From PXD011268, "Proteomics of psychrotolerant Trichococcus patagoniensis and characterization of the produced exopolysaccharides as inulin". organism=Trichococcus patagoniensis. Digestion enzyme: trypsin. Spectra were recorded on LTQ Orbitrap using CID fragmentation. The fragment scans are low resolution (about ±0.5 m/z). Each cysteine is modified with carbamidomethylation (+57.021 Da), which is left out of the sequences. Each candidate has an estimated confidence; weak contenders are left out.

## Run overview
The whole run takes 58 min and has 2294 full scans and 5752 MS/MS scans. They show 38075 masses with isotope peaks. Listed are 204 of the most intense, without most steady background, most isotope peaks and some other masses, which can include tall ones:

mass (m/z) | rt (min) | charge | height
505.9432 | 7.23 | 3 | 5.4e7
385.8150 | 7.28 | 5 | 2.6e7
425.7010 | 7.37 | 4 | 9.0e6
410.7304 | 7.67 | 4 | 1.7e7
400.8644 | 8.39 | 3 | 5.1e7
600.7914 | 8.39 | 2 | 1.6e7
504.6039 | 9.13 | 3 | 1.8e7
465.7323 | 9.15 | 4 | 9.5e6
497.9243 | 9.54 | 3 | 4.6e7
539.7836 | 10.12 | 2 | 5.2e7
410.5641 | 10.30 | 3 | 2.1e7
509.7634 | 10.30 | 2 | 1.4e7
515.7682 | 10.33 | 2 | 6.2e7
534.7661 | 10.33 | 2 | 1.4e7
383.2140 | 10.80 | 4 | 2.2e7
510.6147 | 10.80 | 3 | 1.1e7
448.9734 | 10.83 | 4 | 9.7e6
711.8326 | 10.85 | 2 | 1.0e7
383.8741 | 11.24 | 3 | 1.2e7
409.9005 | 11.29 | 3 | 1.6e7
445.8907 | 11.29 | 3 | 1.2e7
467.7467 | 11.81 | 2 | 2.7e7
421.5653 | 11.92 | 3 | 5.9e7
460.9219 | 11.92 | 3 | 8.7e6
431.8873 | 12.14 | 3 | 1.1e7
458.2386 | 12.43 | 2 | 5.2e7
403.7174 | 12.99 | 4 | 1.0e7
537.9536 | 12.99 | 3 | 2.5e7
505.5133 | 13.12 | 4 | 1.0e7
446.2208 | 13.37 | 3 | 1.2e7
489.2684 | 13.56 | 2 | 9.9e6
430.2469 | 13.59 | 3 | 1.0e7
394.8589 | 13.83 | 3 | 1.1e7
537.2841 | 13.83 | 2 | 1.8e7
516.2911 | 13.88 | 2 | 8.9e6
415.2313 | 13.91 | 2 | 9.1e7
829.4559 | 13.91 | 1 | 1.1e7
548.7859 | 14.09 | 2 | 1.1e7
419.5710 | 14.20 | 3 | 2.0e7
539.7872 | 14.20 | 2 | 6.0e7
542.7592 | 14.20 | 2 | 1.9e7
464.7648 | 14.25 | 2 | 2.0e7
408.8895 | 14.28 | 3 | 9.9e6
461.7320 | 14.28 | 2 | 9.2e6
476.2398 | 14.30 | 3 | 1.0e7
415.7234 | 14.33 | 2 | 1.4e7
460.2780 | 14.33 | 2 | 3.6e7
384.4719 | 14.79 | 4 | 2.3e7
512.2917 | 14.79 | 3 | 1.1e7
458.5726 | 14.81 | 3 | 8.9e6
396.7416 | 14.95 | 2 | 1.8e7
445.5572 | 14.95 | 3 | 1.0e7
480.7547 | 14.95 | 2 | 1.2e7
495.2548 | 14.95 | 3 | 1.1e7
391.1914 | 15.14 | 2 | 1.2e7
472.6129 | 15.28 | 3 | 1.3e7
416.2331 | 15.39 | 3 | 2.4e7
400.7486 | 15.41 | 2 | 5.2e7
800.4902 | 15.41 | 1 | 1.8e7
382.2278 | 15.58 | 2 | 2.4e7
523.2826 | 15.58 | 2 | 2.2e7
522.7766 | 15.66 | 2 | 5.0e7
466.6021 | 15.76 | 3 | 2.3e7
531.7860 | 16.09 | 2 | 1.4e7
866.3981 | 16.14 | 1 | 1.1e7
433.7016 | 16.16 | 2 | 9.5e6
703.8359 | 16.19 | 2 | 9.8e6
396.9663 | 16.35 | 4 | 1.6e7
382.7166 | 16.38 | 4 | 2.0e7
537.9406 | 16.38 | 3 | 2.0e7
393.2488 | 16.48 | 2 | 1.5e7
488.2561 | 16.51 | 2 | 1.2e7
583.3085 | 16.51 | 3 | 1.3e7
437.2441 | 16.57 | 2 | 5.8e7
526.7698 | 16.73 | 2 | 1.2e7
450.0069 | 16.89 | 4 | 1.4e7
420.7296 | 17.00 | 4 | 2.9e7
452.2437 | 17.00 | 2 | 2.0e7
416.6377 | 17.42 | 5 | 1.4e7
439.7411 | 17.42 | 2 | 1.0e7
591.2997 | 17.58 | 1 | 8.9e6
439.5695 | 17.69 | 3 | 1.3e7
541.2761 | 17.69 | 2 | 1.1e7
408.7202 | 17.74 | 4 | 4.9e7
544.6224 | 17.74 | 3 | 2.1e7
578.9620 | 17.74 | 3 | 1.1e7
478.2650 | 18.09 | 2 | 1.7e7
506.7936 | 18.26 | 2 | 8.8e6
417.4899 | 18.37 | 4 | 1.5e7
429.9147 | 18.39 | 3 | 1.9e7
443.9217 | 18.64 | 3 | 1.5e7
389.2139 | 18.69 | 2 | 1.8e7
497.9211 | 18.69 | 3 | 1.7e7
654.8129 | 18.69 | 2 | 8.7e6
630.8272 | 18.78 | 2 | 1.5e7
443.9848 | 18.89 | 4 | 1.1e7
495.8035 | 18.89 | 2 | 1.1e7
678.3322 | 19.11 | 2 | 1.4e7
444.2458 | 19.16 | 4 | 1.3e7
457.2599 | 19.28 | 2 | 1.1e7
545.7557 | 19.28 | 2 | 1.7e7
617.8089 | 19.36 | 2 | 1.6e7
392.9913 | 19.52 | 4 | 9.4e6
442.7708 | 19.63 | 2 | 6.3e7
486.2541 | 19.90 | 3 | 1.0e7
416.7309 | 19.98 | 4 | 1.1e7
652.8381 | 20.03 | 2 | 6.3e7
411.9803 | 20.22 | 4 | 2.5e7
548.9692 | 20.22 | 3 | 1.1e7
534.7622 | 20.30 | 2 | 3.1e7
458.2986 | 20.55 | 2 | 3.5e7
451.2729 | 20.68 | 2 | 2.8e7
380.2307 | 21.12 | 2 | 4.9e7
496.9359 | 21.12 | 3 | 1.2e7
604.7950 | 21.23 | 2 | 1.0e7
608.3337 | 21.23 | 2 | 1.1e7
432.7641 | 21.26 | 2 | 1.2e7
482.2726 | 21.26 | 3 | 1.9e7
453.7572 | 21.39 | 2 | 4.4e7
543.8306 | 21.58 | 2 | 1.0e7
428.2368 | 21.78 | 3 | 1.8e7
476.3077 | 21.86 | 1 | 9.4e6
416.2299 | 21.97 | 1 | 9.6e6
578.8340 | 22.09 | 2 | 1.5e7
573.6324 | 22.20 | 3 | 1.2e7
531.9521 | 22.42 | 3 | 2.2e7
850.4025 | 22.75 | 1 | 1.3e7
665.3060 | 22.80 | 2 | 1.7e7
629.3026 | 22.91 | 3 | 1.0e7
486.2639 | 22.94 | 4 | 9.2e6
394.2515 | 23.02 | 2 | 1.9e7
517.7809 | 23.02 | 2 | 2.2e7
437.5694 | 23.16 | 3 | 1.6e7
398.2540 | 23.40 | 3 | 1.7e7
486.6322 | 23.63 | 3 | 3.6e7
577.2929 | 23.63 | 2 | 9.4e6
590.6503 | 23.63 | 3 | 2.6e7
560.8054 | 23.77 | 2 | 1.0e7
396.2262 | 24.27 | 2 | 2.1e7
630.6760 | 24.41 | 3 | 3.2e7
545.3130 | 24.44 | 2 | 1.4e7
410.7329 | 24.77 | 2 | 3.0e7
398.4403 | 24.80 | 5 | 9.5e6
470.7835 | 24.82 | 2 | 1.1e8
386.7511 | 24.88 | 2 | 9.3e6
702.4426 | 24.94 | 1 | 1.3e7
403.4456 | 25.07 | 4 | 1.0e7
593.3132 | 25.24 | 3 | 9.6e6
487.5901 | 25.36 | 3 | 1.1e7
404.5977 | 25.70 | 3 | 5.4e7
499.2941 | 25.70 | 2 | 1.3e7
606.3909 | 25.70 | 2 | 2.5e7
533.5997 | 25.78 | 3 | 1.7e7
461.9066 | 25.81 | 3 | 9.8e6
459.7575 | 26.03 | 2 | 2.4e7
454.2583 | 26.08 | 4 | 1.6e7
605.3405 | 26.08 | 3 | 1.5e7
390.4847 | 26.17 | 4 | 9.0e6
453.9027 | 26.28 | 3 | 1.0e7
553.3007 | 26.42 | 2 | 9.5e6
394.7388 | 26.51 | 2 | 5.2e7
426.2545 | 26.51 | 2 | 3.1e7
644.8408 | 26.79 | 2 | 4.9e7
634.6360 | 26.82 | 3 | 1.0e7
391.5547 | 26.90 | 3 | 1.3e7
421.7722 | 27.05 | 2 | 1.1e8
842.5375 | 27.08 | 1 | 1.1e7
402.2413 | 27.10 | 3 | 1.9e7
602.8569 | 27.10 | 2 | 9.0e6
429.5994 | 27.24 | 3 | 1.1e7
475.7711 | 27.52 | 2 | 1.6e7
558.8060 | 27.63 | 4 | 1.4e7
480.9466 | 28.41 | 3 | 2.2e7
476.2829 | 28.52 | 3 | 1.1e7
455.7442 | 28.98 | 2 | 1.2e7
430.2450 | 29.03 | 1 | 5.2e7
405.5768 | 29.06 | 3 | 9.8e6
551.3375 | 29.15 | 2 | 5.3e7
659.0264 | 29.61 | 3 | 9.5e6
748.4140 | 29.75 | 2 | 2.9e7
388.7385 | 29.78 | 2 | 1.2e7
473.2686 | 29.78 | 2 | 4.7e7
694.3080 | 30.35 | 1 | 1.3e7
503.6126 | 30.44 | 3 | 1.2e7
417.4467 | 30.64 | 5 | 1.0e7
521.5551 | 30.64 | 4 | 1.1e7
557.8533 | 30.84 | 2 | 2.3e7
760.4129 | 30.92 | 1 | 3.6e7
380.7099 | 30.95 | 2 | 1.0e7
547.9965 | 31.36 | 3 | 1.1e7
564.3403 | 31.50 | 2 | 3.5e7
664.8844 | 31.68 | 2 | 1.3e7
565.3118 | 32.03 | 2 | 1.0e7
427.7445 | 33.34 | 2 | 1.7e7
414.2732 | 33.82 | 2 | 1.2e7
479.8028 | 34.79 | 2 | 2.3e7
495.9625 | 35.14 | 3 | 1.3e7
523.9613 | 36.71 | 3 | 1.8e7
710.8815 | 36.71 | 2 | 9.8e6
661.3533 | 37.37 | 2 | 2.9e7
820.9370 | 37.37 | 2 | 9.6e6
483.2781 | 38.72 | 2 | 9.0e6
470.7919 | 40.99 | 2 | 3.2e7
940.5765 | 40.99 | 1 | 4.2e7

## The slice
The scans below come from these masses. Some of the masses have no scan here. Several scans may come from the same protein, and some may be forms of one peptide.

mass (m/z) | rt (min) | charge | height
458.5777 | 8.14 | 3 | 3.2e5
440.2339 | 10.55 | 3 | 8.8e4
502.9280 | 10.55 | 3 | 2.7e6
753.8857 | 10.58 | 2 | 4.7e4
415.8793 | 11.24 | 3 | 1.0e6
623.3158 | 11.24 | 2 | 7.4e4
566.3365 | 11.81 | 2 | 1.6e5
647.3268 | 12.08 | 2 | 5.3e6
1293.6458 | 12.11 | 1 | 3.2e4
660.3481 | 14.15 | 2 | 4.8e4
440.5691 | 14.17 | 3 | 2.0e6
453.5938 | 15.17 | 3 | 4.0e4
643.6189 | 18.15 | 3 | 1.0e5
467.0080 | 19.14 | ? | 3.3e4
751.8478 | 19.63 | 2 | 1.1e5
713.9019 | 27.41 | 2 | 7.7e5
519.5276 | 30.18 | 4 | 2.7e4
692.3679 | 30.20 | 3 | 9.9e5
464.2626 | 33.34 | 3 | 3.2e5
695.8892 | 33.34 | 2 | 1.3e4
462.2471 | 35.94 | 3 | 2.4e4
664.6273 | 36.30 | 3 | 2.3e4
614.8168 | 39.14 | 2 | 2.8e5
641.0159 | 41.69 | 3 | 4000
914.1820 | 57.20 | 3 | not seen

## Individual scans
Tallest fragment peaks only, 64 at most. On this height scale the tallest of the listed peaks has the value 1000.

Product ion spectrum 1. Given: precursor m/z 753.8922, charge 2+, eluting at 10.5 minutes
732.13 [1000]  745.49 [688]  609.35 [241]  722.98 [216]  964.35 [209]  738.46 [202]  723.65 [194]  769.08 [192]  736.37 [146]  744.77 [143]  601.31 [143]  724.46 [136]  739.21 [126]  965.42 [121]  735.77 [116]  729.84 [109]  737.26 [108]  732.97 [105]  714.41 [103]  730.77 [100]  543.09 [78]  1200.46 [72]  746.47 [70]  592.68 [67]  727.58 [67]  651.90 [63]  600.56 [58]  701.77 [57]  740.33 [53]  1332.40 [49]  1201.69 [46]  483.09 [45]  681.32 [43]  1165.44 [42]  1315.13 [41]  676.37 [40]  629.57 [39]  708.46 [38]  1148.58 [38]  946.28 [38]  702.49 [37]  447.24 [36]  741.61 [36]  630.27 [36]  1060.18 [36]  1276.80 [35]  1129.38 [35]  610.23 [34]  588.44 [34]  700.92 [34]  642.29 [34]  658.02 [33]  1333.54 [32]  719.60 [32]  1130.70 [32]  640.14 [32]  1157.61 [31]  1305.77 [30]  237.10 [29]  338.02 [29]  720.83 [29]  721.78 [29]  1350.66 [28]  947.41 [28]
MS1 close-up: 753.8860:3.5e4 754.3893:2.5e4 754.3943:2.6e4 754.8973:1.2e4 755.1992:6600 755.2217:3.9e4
Peptide call: STTPRPEGSFSKGR, 0.99
Assigned peaks: 447.24 -> y4; 681.32 -> y6; 738.46 -> y7; 964.35 -> y9; 609.35 -> y11 2+; 543.09 -> b5; 640.14 -> b6; 769.08 -> b7; 1060.18 -> b10; 1332.40 -> b13; 946.28 -> y9-H2O; 1200.46 -> y11-NH3; 1129.38 -> b11-H2O; 744.77 -> p-H2O 2+; 965.42 -> y9 M+1; 1333.54 -> b13 M+1

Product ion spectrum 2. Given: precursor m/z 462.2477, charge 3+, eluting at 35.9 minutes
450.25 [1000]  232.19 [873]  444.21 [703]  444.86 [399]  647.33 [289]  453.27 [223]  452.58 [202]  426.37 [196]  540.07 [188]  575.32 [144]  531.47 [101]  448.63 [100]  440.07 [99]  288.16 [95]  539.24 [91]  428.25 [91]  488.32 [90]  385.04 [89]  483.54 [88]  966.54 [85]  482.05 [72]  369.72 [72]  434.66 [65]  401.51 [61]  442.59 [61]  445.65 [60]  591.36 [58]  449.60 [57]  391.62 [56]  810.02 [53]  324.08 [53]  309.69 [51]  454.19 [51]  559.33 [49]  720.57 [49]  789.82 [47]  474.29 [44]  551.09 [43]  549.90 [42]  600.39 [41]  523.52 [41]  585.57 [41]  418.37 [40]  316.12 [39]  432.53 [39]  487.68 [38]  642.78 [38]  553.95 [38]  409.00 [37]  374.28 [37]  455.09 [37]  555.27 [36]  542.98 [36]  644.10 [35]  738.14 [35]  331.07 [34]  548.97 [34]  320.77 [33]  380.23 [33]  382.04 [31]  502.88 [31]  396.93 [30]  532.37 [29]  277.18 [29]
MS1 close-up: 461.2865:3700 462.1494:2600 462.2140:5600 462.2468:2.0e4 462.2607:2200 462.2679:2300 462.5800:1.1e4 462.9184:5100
Peptide call: REVFDYSSLIR, 0.99
Assigned peaks: 288.16 -> y2; 488.32 -> y4; 575.32 -> y5; 369.72 -> y6 2+; 647.33 -> b5

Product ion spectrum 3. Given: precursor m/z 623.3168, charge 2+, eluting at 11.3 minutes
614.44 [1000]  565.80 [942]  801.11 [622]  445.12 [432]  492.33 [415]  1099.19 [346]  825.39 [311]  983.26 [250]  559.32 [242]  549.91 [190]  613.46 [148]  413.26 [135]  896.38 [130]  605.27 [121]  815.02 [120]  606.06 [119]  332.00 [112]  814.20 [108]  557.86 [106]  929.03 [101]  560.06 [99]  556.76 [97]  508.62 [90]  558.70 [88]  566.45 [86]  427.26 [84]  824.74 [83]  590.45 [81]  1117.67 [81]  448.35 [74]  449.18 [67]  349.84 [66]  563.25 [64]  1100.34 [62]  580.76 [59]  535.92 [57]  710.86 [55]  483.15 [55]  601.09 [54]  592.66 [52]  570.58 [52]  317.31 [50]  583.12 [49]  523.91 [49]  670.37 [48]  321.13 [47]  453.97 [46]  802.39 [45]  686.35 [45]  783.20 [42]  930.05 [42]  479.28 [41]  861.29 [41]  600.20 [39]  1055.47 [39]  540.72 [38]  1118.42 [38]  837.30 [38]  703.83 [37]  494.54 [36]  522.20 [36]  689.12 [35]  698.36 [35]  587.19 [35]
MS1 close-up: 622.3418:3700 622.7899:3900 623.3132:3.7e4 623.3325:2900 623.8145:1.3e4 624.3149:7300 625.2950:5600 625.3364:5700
Peptide call: DFSAHQDKGLK, 0.99
Assigned peaks: 445.12 -> y4; 560.06 -> y5; 825.39 -> y7; 413.26 -> y7 2+; 896.38 -> y8; 983.26 -> y9; 492.33 -> y9 2+; 565.80 -> y10 2+; 349.84 -> b3; 557.86 -> b5; 801.11 -> b7; 929.03 -> b8; 1099.19 -> b10; 556.76 -> y10-H2O 2+; 332.00 -> b3-H2O; 783.20 -> b7-H2O; 614.44 -> p-H2O 2+; 930.05 -> b8 M+1; 1100.34 -> b10 M+1

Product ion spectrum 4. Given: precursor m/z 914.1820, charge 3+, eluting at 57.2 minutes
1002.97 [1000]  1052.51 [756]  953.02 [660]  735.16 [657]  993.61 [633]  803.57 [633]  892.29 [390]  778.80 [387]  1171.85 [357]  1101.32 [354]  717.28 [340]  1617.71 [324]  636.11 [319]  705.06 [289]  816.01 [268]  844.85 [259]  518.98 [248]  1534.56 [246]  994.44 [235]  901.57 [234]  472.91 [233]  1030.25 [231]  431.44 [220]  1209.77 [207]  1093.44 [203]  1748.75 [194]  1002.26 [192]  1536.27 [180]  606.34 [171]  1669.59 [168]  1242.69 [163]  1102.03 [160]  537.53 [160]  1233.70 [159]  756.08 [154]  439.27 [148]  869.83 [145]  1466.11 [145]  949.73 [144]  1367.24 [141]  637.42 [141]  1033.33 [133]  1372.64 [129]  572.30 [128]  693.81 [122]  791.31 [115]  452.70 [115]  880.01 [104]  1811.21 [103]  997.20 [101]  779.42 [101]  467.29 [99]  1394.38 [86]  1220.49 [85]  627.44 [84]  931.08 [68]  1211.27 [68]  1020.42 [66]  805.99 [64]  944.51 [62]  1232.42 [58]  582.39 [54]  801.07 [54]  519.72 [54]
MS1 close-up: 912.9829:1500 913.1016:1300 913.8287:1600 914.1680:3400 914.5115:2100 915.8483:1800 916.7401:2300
Peptide call: no peptide assigned

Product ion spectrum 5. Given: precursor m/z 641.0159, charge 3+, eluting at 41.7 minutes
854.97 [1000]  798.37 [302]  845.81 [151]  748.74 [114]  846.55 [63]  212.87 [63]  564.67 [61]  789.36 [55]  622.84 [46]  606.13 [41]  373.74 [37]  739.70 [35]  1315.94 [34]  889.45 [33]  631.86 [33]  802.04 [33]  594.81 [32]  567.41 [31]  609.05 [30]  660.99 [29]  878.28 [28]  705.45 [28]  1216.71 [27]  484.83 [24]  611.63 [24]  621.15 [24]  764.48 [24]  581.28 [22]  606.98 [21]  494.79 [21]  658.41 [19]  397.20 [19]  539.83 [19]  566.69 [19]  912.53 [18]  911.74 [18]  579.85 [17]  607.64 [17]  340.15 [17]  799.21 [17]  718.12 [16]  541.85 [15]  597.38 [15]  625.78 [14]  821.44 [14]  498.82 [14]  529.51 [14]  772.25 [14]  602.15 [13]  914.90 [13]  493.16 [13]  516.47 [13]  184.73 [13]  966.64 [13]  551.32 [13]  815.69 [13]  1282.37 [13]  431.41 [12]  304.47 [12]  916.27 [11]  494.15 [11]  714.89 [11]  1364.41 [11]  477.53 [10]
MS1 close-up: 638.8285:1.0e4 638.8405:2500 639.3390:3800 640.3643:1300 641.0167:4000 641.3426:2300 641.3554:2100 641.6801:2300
Peptide call: VLIVDDFLKGGGTINGM(ox)R, 0.99
Assigned peaks: 606.13 -> y5; 764.48 -> y7; 878.28 -> y9; 748.74 -> y14 2+; 798.37 -> y15 2+; 854.97 -> y16 2+; 494.79 -> y10-H2O 2+; 739.70 -> y14-H2O 2+; 789.36 -> y15-H2O 2+; 845.81 -> y16-H2O 2+; 606.98 -> y5 M+1

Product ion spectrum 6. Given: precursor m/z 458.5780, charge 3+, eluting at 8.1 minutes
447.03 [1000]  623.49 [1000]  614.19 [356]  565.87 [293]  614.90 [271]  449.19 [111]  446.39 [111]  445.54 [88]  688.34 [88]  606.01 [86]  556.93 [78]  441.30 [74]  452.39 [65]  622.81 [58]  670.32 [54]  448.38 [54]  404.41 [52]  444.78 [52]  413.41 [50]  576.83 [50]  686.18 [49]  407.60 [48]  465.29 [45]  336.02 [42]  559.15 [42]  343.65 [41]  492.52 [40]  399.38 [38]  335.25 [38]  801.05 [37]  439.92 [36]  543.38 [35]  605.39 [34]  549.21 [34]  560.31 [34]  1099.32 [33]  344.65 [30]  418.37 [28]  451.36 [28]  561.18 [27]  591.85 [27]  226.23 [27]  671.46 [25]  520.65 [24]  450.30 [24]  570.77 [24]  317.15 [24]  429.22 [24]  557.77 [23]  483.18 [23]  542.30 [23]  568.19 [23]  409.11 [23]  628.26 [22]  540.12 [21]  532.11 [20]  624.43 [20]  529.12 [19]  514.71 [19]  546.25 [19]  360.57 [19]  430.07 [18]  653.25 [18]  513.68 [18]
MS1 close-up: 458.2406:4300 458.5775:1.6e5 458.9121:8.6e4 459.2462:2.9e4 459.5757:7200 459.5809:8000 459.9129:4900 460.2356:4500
Compared with scan 3, the neutral mass is about 128.09 Da heavier. Shared peaks include scan 3's y4, y7 2+ and y10 2+. Moved by the same mass: scan 3's b5 to 686.18 (b6 here), y5 to 688.34 (y6 here).
Peptide call: KDFSAHQDKGLK, 0.99
Assigned peaks: 317.15 -> y3; 445.54 -> y4; 688.34 -> y6; 413.41 -> y7 2+; 449.19 -> y8 2+; 565.87 -> y10 2+; 623.49 -> y11 2+; 549.21 -> b5; 686.18 -> b6; 343.65 -> b6 2+; 465.29 -> b8 2+; 614.19 -> b11 2+; 542.30 -> y5-H2O

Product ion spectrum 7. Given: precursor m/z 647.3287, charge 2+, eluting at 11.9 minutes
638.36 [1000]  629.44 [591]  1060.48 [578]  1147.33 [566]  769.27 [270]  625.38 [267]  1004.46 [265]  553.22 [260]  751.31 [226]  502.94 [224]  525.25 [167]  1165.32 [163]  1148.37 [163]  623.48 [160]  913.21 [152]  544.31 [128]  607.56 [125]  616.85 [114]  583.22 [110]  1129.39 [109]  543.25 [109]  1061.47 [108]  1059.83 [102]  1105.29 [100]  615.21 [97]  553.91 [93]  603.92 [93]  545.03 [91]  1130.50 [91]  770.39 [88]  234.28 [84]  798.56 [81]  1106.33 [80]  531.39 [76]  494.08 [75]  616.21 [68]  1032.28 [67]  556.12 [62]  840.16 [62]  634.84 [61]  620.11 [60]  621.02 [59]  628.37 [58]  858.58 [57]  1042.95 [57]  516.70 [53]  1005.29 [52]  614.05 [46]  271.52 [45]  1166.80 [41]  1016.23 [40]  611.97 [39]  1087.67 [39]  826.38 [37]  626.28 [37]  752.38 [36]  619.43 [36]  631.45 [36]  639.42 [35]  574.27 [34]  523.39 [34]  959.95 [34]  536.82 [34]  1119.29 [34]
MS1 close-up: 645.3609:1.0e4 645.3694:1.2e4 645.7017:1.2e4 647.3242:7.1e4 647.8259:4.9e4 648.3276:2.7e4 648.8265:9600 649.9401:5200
Against scan 1, the neutral mass is about 213.13 Da lighter. The peaks in common include that scan's b5, b7 and b10. Moved by the same mass, divided by the ion's charge: scan 1's y4 to 234.28 (y2 here), y9 to 751.31 (y7 here), y11 2+ to 502.94 (y9 2+ here).
Peptide call: STTPRPEGSFSK, 0.99
Assigned peaks: 234.28 -> y2; 751.31 -> y7; 1004.46 -> y9; 502.94 -> y9 2+; 553.22 -> y10 2+; 603.92 -> y11 2+; 543.25 -> b5; 769.27 -> b7; 826.38 -> b8; 1060.48 -> b10; 1147.33 -> b11; 544.31 -> y10-H2O 2+; 1129.39 -> b11-H2O; 525.25 -> y5 or b5-H2O; 638.36 -> p-H2O 2+; 770.39 -> b7 M+1; 1005.29 -> y9 M+1; 1061.47 -> b10 M+1; 1148.37 -> b11 M+1

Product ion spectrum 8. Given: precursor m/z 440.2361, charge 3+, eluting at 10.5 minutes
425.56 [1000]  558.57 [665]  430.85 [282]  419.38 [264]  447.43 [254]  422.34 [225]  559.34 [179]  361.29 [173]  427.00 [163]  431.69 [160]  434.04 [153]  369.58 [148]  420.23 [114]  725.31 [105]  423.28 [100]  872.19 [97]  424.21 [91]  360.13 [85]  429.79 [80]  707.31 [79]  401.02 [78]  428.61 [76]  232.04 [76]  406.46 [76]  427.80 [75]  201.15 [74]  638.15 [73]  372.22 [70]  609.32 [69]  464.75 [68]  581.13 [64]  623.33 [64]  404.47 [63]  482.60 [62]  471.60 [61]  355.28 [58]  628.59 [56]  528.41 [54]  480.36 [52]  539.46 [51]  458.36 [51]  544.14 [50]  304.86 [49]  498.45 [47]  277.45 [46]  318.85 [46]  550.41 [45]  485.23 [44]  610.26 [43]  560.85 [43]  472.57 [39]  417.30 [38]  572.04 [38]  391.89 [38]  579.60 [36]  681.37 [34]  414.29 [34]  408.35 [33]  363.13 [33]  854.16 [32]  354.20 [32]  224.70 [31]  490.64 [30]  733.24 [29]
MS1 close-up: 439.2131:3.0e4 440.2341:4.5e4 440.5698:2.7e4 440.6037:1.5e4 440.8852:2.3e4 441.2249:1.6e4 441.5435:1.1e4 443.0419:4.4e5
Relative to scan 1, this peptide measures about 188.08 Da lighter. The two peak together, so the shorter may have broken off the longer in the ion source. Shared peaks include that scan's y6 and y11 2+. Shifted by that mass: scan 1's b7 to 581.13 (b5 here), b10 to 872.19 (b8 here).
Peptide call: TPRPEGSFSKGR, 0.99
Assigned peaks: 232.04 -> y2; 360.13 -> y3; 681.37 -> y6; 369.58 -> y7 2+; 560.85 -> y10 2+; 609.32 -> y11 2+; 581.13 -> b5; 638.15 -> b6; 725.31 -> b7; 872.19 -> b8; 425.56 -> y8-H2O 2+ or y8-NH3 2+

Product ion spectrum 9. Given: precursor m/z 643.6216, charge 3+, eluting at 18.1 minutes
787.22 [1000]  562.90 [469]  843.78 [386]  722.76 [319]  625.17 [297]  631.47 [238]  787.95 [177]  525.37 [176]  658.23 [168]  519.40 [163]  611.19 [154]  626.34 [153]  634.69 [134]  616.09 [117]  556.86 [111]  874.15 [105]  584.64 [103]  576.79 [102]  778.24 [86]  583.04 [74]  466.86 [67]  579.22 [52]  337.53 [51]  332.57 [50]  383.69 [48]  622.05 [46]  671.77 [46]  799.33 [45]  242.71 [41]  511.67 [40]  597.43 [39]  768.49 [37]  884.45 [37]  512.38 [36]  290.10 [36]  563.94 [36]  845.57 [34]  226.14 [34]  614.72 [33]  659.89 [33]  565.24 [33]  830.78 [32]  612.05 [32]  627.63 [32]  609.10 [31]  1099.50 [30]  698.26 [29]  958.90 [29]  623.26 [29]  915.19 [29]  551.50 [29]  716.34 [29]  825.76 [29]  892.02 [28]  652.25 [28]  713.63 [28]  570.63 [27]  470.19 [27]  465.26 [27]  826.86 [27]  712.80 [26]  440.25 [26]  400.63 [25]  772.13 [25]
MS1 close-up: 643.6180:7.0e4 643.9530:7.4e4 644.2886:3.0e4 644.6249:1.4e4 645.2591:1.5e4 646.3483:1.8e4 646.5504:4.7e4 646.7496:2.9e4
Peptide call: EIIEEM(ox)CEIM(ox)NSKDR, 0.99
Assigned peaks: 290.10 -> y2; 440.25 -> y7 2+; 584.64 -> y9 2+; 658.23 -> y10 2+; 722.76 -> y11 2+; 787.22 -> y12 2+; 525.37 -> y12 3+; 843.78 -> y13 2+; 562.90 -> y13 3+; 712.80 -> b11 2+; 778.24 -> y12-H2O 2+; 519.40 -> y12-H2O 3+

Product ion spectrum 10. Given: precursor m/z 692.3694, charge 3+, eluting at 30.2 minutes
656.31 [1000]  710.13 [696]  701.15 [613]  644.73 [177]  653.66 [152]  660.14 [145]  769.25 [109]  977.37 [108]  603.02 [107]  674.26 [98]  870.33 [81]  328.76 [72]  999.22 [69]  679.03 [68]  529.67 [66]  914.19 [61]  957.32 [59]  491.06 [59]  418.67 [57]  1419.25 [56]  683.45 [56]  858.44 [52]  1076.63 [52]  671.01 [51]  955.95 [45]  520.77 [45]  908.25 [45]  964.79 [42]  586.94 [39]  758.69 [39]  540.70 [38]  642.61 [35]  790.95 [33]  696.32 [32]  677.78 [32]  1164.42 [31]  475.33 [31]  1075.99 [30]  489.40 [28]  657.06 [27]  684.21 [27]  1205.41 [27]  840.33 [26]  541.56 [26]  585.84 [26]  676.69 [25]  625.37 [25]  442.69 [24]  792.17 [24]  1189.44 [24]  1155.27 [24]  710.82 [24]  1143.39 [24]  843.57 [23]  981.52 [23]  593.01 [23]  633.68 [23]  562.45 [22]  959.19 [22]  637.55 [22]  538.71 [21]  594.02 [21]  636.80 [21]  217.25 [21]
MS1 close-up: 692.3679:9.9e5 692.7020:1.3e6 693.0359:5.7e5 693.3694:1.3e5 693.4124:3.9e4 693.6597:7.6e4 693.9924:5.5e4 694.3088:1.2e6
Peptide call: TFEDRGTGIVETLPGAAGGVK, 0.99
Assigned peaks: 656.31 -> y8; 769.25 -> y9; 870.33 -> y10; 977.37 -> b9; 538.71 -> b10 2+; 1205.41 -> b11; 603.02 -> b11 2+; 653.66 -> b12 2+; 710.13 -> b13 2+; 758.69 -> b14 2+; 858.44 -> b17 2+; 644.73 -> b12-H2O 2+; 701.15 -> b13-H2O 2+

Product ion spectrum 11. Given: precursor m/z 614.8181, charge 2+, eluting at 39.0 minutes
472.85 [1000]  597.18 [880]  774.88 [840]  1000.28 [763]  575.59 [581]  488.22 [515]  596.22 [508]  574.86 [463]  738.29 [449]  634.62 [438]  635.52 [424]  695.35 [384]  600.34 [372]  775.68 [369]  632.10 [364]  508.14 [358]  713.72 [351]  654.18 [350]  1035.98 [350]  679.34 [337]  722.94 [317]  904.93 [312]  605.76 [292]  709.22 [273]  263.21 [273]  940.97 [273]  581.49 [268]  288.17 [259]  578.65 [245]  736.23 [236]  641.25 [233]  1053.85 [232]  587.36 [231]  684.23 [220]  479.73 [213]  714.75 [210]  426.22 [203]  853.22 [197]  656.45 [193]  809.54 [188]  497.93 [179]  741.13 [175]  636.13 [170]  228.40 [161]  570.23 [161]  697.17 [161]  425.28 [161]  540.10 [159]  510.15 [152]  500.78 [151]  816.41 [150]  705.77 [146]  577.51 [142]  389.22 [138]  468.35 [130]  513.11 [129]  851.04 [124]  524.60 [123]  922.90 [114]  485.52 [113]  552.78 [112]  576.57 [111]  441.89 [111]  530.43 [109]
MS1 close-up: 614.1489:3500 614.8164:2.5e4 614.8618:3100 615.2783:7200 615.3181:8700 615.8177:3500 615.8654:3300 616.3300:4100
Peptide call: EVFDYSSLIR, 0.99
Assigned peaks: 288.17 -> y2; 488.22 -> y4; 738.29 -> y6; 853.22 -> y7; 1000.28 -> y8; 500.78 -> y8 2+; 654.18 -> b5; 741.13 -> b6; 636.13 -> b5-H2O; 605.76 -> p-H2O 2+

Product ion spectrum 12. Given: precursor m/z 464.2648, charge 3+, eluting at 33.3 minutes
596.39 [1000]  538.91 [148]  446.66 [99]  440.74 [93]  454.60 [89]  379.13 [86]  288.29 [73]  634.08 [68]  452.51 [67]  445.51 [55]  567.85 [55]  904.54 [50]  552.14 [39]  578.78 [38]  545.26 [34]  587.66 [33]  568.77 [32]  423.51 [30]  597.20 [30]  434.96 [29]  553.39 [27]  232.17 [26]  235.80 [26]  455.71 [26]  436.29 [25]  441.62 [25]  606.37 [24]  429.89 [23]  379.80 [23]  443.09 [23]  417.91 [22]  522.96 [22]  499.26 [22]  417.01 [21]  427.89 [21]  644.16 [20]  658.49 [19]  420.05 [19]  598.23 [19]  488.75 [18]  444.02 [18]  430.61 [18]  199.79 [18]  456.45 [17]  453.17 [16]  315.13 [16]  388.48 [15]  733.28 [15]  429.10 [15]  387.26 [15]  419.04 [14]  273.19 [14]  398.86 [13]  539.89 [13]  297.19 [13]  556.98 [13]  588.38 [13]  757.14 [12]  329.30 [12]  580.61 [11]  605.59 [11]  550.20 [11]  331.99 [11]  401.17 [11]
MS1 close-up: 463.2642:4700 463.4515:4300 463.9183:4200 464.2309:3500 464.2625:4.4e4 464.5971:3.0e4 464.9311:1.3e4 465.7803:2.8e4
Peptide call: AKDFGDVLKEIR, 0.99
Assigned peaks: 288.29 -> y2; 545.26 -> y4; 379.13 -> y6 2+; 538.91 -> y9 2+; 596.39 -> y10 2+; 440.74 -> y11 3+; 634.08 -> b6; 552.14 -> b10 2+

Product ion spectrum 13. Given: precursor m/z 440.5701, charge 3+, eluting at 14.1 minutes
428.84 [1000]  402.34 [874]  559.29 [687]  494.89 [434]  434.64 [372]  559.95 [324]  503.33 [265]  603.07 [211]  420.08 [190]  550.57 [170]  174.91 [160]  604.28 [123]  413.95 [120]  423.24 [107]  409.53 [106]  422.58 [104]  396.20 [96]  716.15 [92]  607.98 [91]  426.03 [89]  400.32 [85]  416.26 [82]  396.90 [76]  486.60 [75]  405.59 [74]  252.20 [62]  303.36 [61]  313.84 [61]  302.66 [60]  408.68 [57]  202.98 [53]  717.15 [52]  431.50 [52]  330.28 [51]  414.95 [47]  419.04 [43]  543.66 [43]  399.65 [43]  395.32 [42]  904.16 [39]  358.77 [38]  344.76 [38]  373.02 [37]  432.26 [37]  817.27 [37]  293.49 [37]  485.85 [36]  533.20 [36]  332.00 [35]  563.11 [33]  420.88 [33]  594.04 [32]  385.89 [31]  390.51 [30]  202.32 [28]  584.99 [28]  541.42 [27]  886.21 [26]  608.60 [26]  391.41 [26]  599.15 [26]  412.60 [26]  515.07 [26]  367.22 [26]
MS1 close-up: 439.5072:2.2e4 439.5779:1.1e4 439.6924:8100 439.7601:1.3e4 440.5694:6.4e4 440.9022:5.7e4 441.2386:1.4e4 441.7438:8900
Peptide call: DSEDRLTSIKR, 0.99
Assigned peaks: 416.26 -> y3; 503.33 -> y4; 494.89 -> y8 2+; 559.29 -> y9 2+; 402.34 -> y10 3+; 202.98 -> b2; 332.00 -> b3; 716.15 -> b6; 817.27 -> b7; 409.53 -> b7 2+; 904.16 -> b8; 400.32 -> b7-H2O 2+; 174.91 -> y1 or a2; 603.07 -> b5 or y10 2+; 434.64 -> p-H2O 3+; 717.15 -> b6 M+1

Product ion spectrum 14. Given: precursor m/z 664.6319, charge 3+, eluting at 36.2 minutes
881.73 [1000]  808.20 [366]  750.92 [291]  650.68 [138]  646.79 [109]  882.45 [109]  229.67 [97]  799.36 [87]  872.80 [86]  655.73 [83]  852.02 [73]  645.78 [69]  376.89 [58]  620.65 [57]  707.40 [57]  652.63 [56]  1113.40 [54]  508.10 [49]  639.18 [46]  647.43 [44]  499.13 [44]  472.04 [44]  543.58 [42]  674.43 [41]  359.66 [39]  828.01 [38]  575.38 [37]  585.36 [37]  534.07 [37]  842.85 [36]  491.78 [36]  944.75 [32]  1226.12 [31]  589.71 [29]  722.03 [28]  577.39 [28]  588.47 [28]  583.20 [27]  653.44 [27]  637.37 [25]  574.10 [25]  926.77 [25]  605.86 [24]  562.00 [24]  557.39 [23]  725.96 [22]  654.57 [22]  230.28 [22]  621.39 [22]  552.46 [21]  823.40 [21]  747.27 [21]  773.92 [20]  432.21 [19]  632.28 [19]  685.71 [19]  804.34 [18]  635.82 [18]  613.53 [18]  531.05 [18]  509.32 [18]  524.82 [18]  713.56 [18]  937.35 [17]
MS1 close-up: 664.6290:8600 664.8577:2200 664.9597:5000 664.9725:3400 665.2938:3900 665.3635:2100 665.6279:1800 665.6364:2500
Peptide call: NDFDSLM(ox)SGFLKDSEDR, 0.99
Assigned peaks: 621.39 -> y5; 577.39 -> y10 2+; 650.68 -> y11 2+; 707.40 -> y12 2+; 750.92 -> y13 2+; 808.20 -> y14 2+; 881.73 -> y15 2+; 852.02 -> b15 2+; 799.36 -> y14-H2O 2+; 872.80 -> y15-H2O 2+

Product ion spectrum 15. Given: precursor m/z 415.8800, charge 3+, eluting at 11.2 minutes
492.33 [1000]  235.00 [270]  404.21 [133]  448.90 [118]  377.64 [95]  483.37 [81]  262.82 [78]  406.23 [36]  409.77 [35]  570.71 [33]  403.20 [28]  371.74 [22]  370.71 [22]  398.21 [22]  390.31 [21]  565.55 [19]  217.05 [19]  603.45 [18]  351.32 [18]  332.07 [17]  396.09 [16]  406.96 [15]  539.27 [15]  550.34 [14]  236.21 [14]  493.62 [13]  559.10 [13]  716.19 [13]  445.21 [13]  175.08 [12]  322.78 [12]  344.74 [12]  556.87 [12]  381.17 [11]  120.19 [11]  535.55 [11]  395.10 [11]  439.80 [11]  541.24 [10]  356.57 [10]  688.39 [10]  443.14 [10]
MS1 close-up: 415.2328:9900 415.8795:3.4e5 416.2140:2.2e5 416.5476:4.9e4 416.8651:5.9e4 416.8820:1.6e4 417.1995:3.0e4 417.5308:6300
Peptide call: DFSAHQDKGLK, 0.99
Assigned peaks: 448.90 -> y8 2+; 492.33 -> y9 2+; 377.64 -> y10 3+; 483.37 -> y9-H2O 2+; 403.20 -> b4-H2O; 235.00 -> a2; 404.21 -> y7-H2O 2+ or b4-NH3

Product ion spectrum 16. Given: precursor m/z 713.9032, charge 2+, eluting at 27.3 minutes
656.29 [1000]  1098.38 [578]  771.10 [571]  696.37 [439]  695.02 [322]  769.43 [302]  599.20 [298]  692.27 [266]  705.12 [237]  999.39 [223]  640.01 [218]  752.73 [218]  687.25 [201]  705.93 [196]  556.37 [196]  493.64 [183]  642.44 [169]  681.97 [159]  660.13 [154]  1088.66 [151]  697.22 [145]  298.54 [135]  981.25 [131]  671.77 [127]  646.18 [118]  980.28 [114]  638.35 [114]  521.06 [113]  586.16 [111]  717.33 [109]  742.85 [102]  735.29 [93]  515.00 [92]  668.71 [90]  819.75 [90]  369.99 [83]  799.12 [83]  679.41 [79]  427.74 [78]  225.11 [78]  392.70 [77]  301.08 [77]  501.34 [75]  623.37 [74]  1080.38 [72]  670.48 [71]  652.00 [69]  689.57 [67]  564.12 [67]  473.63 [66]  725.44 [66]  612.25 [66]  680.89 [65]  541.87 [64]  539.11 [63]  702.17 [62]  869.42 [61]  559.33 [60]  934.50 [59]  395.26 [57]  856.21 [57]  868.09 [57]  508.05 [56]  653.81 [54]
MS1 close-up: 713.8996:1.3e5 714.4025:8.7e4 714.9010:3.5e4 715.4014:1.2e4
Peptide call: GTGIVETLPGAAGGVK, 0.90
Assigned peaks: 559.33 -> y7; 656.29 -> y8; 769.43 -> y9; 999.39 -> y11; 1098.38 -> y12; 771.10 -> b8; 1080.38 -> y12-H2O; 539.11 -> b6-H2O; 640.01 -> b7-H2O; 301.08 -> a4

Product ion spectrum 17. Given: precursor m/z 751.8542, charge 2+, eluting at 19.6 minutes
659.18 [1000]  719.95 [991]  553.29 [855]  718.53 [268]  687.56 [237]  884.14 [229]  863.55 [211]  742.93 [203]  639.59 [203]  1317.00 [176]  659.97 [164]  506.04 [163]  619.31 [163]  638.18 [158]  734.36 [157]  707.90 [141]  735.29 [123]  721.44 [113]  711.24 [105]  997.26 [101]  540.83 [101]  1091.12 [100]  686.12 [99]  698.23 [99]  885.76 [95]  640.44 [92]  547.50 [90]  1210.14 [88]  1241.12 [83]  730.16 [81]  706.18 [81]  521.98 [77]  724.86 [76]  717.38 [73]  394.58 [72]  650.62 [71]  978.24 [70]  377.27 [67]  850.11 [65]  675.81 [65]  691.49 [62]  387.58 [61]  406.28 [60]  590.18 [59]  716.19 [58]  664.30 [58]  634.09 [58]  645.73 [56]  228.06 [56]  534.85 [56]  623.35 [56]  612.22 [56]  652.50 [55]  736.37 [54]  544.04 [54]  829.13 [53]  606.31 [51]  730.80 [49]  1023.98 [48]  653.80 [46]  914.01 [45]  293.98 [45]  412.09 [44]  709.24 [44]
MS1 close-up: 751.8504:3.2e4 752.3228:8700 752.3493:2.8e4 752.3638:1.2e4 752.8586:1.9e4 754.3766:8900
Peptide call: ANPENCVVIEDSR, 0.99
Assigned peaks: 506.04 -> y4; 619.31 -> y5; 1091.12 -> y9; 659.18 -> y11 2+; 716.19 -> y12 2+; 412.09 -> b4; 686.12 -> b6; 884.14 -> b8; 997.26 -> b9; 742.93 -> p-H2O 2+

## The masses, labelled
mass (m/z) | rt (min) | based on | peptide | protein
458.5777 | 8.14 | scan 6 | KDFSAHQDKGLK | S1 RNA binding domain protein (A0A2T5IPA4)
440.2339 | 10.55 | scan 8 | TPRPEGSFSKGR | S1 RNA binding domain protein (A0A2T5IPA4)
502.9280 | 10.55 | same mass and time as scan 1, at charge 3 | STTPRPEGSFSKGR | S1 RNA binding domain protein (A0A2T5IPA4)
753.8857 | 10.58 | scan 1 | STTPRPEGSFSKGR | S1 RNA binding domain protein (A0A2T5IPA4)
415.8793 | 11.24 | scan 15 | DFSAHQDKGLK | S1 RNA binding domain protein (A0A2T5IPA4)
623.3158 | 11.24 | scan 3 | DFSAHQDKGLK | S1 RNA binding domain protein (A0A2T5IPA4)
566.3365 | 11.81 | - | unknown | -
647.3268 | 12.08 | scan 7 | STTPRPEGSFSK | S1 RNA binding domain protein (A0A2T5IPA4)
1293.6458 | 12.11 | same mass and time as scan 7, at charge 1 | STTPRPEGSFSK | S1 RNA binding domain protein (A0A2T5IPA4)
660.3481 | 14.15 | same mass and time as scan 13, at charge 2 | DSEDRLTSIKR | S1 RNA binding domain protein (A0A2T5IPA4)
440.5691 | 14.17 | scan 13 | DSEDRLTSIKR | S1 RNA binding domain protein (A0A2T5IPA4)
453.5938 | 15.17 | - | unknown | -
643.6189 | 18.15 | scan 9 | EIIEEM(ox)CEIM(ox)NSKDR | Purine operon repressor PurR (A0A2T5IPD0)
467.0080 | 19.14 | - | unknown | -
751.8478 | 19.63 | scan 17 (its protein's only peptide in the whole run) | ANPENCVVIEDSR | HAD superfamily hydrolase (TIGR01509 family)/HAD superfamily hydrolase (TIGR01549 family) (A0A2T5I8A0) (rests on one peptide)
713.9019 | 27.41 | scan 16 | GTGIVETLPGAAGGVK | Purine operon repressor PurR (A0A2T5IPD0)
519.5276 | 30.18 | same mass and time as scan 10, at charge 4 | TFEDRGTGIVETLPGAAGGVK | Purine operon repressor PurR (A0A2T5IPD0)
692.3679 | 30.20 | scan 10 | TFEDRGTGIVETLPGAAGGVK | Purine operon repressor PurR (A0A2T5IPD0)
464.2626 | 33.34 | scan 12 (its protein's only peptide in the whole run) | AKDFGDVLKEIR | Helix-turn-helix protein (A0A2T5IK14) (rests on one peptide)
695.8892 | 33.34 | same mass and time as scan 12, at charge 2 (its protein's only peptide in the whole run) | AKDFGDVLKEIR | Helix-turn-helix protein (A0A2T5IK14) (rests on one peptide)
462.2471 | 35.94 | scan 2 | REVFDYSSLIR | Purine operon repressor PurR (A0A2T5IPD0)
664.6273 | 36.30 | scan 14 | NDFDSLM(ox)SGFLKDSEDR | S1 RNA binding domain protein (A0A2T5IPA4)
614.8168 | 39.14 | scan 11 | EVFDYSSLIR | Purine operon repressor PurR (A0A2T5IPD0)
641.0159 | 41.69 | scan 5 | VLIVDDFLKGGGTINGM(ox)R | Purine operon repressor PurR (A0A2T5IPD0)
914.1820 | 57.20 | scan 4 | unknown | -

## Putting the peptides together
- Scans 1, 3, 6, 7, 8, 13, 14 and 15: 7 peptides of S1 RNA binding domain protein (C8U37_10341, A0A2T5IPA4). These scans cover residues 97-145 of its 159 residues.
- Scans 2, 5, 9, 10, 11 and 16: 6 peptides of Purine operon repressor PurR (C8U37_10353, A0A2T5IPD0). These scans cover residues 50-70, 82-96, 199-216 and 241-251 of its 275 residues.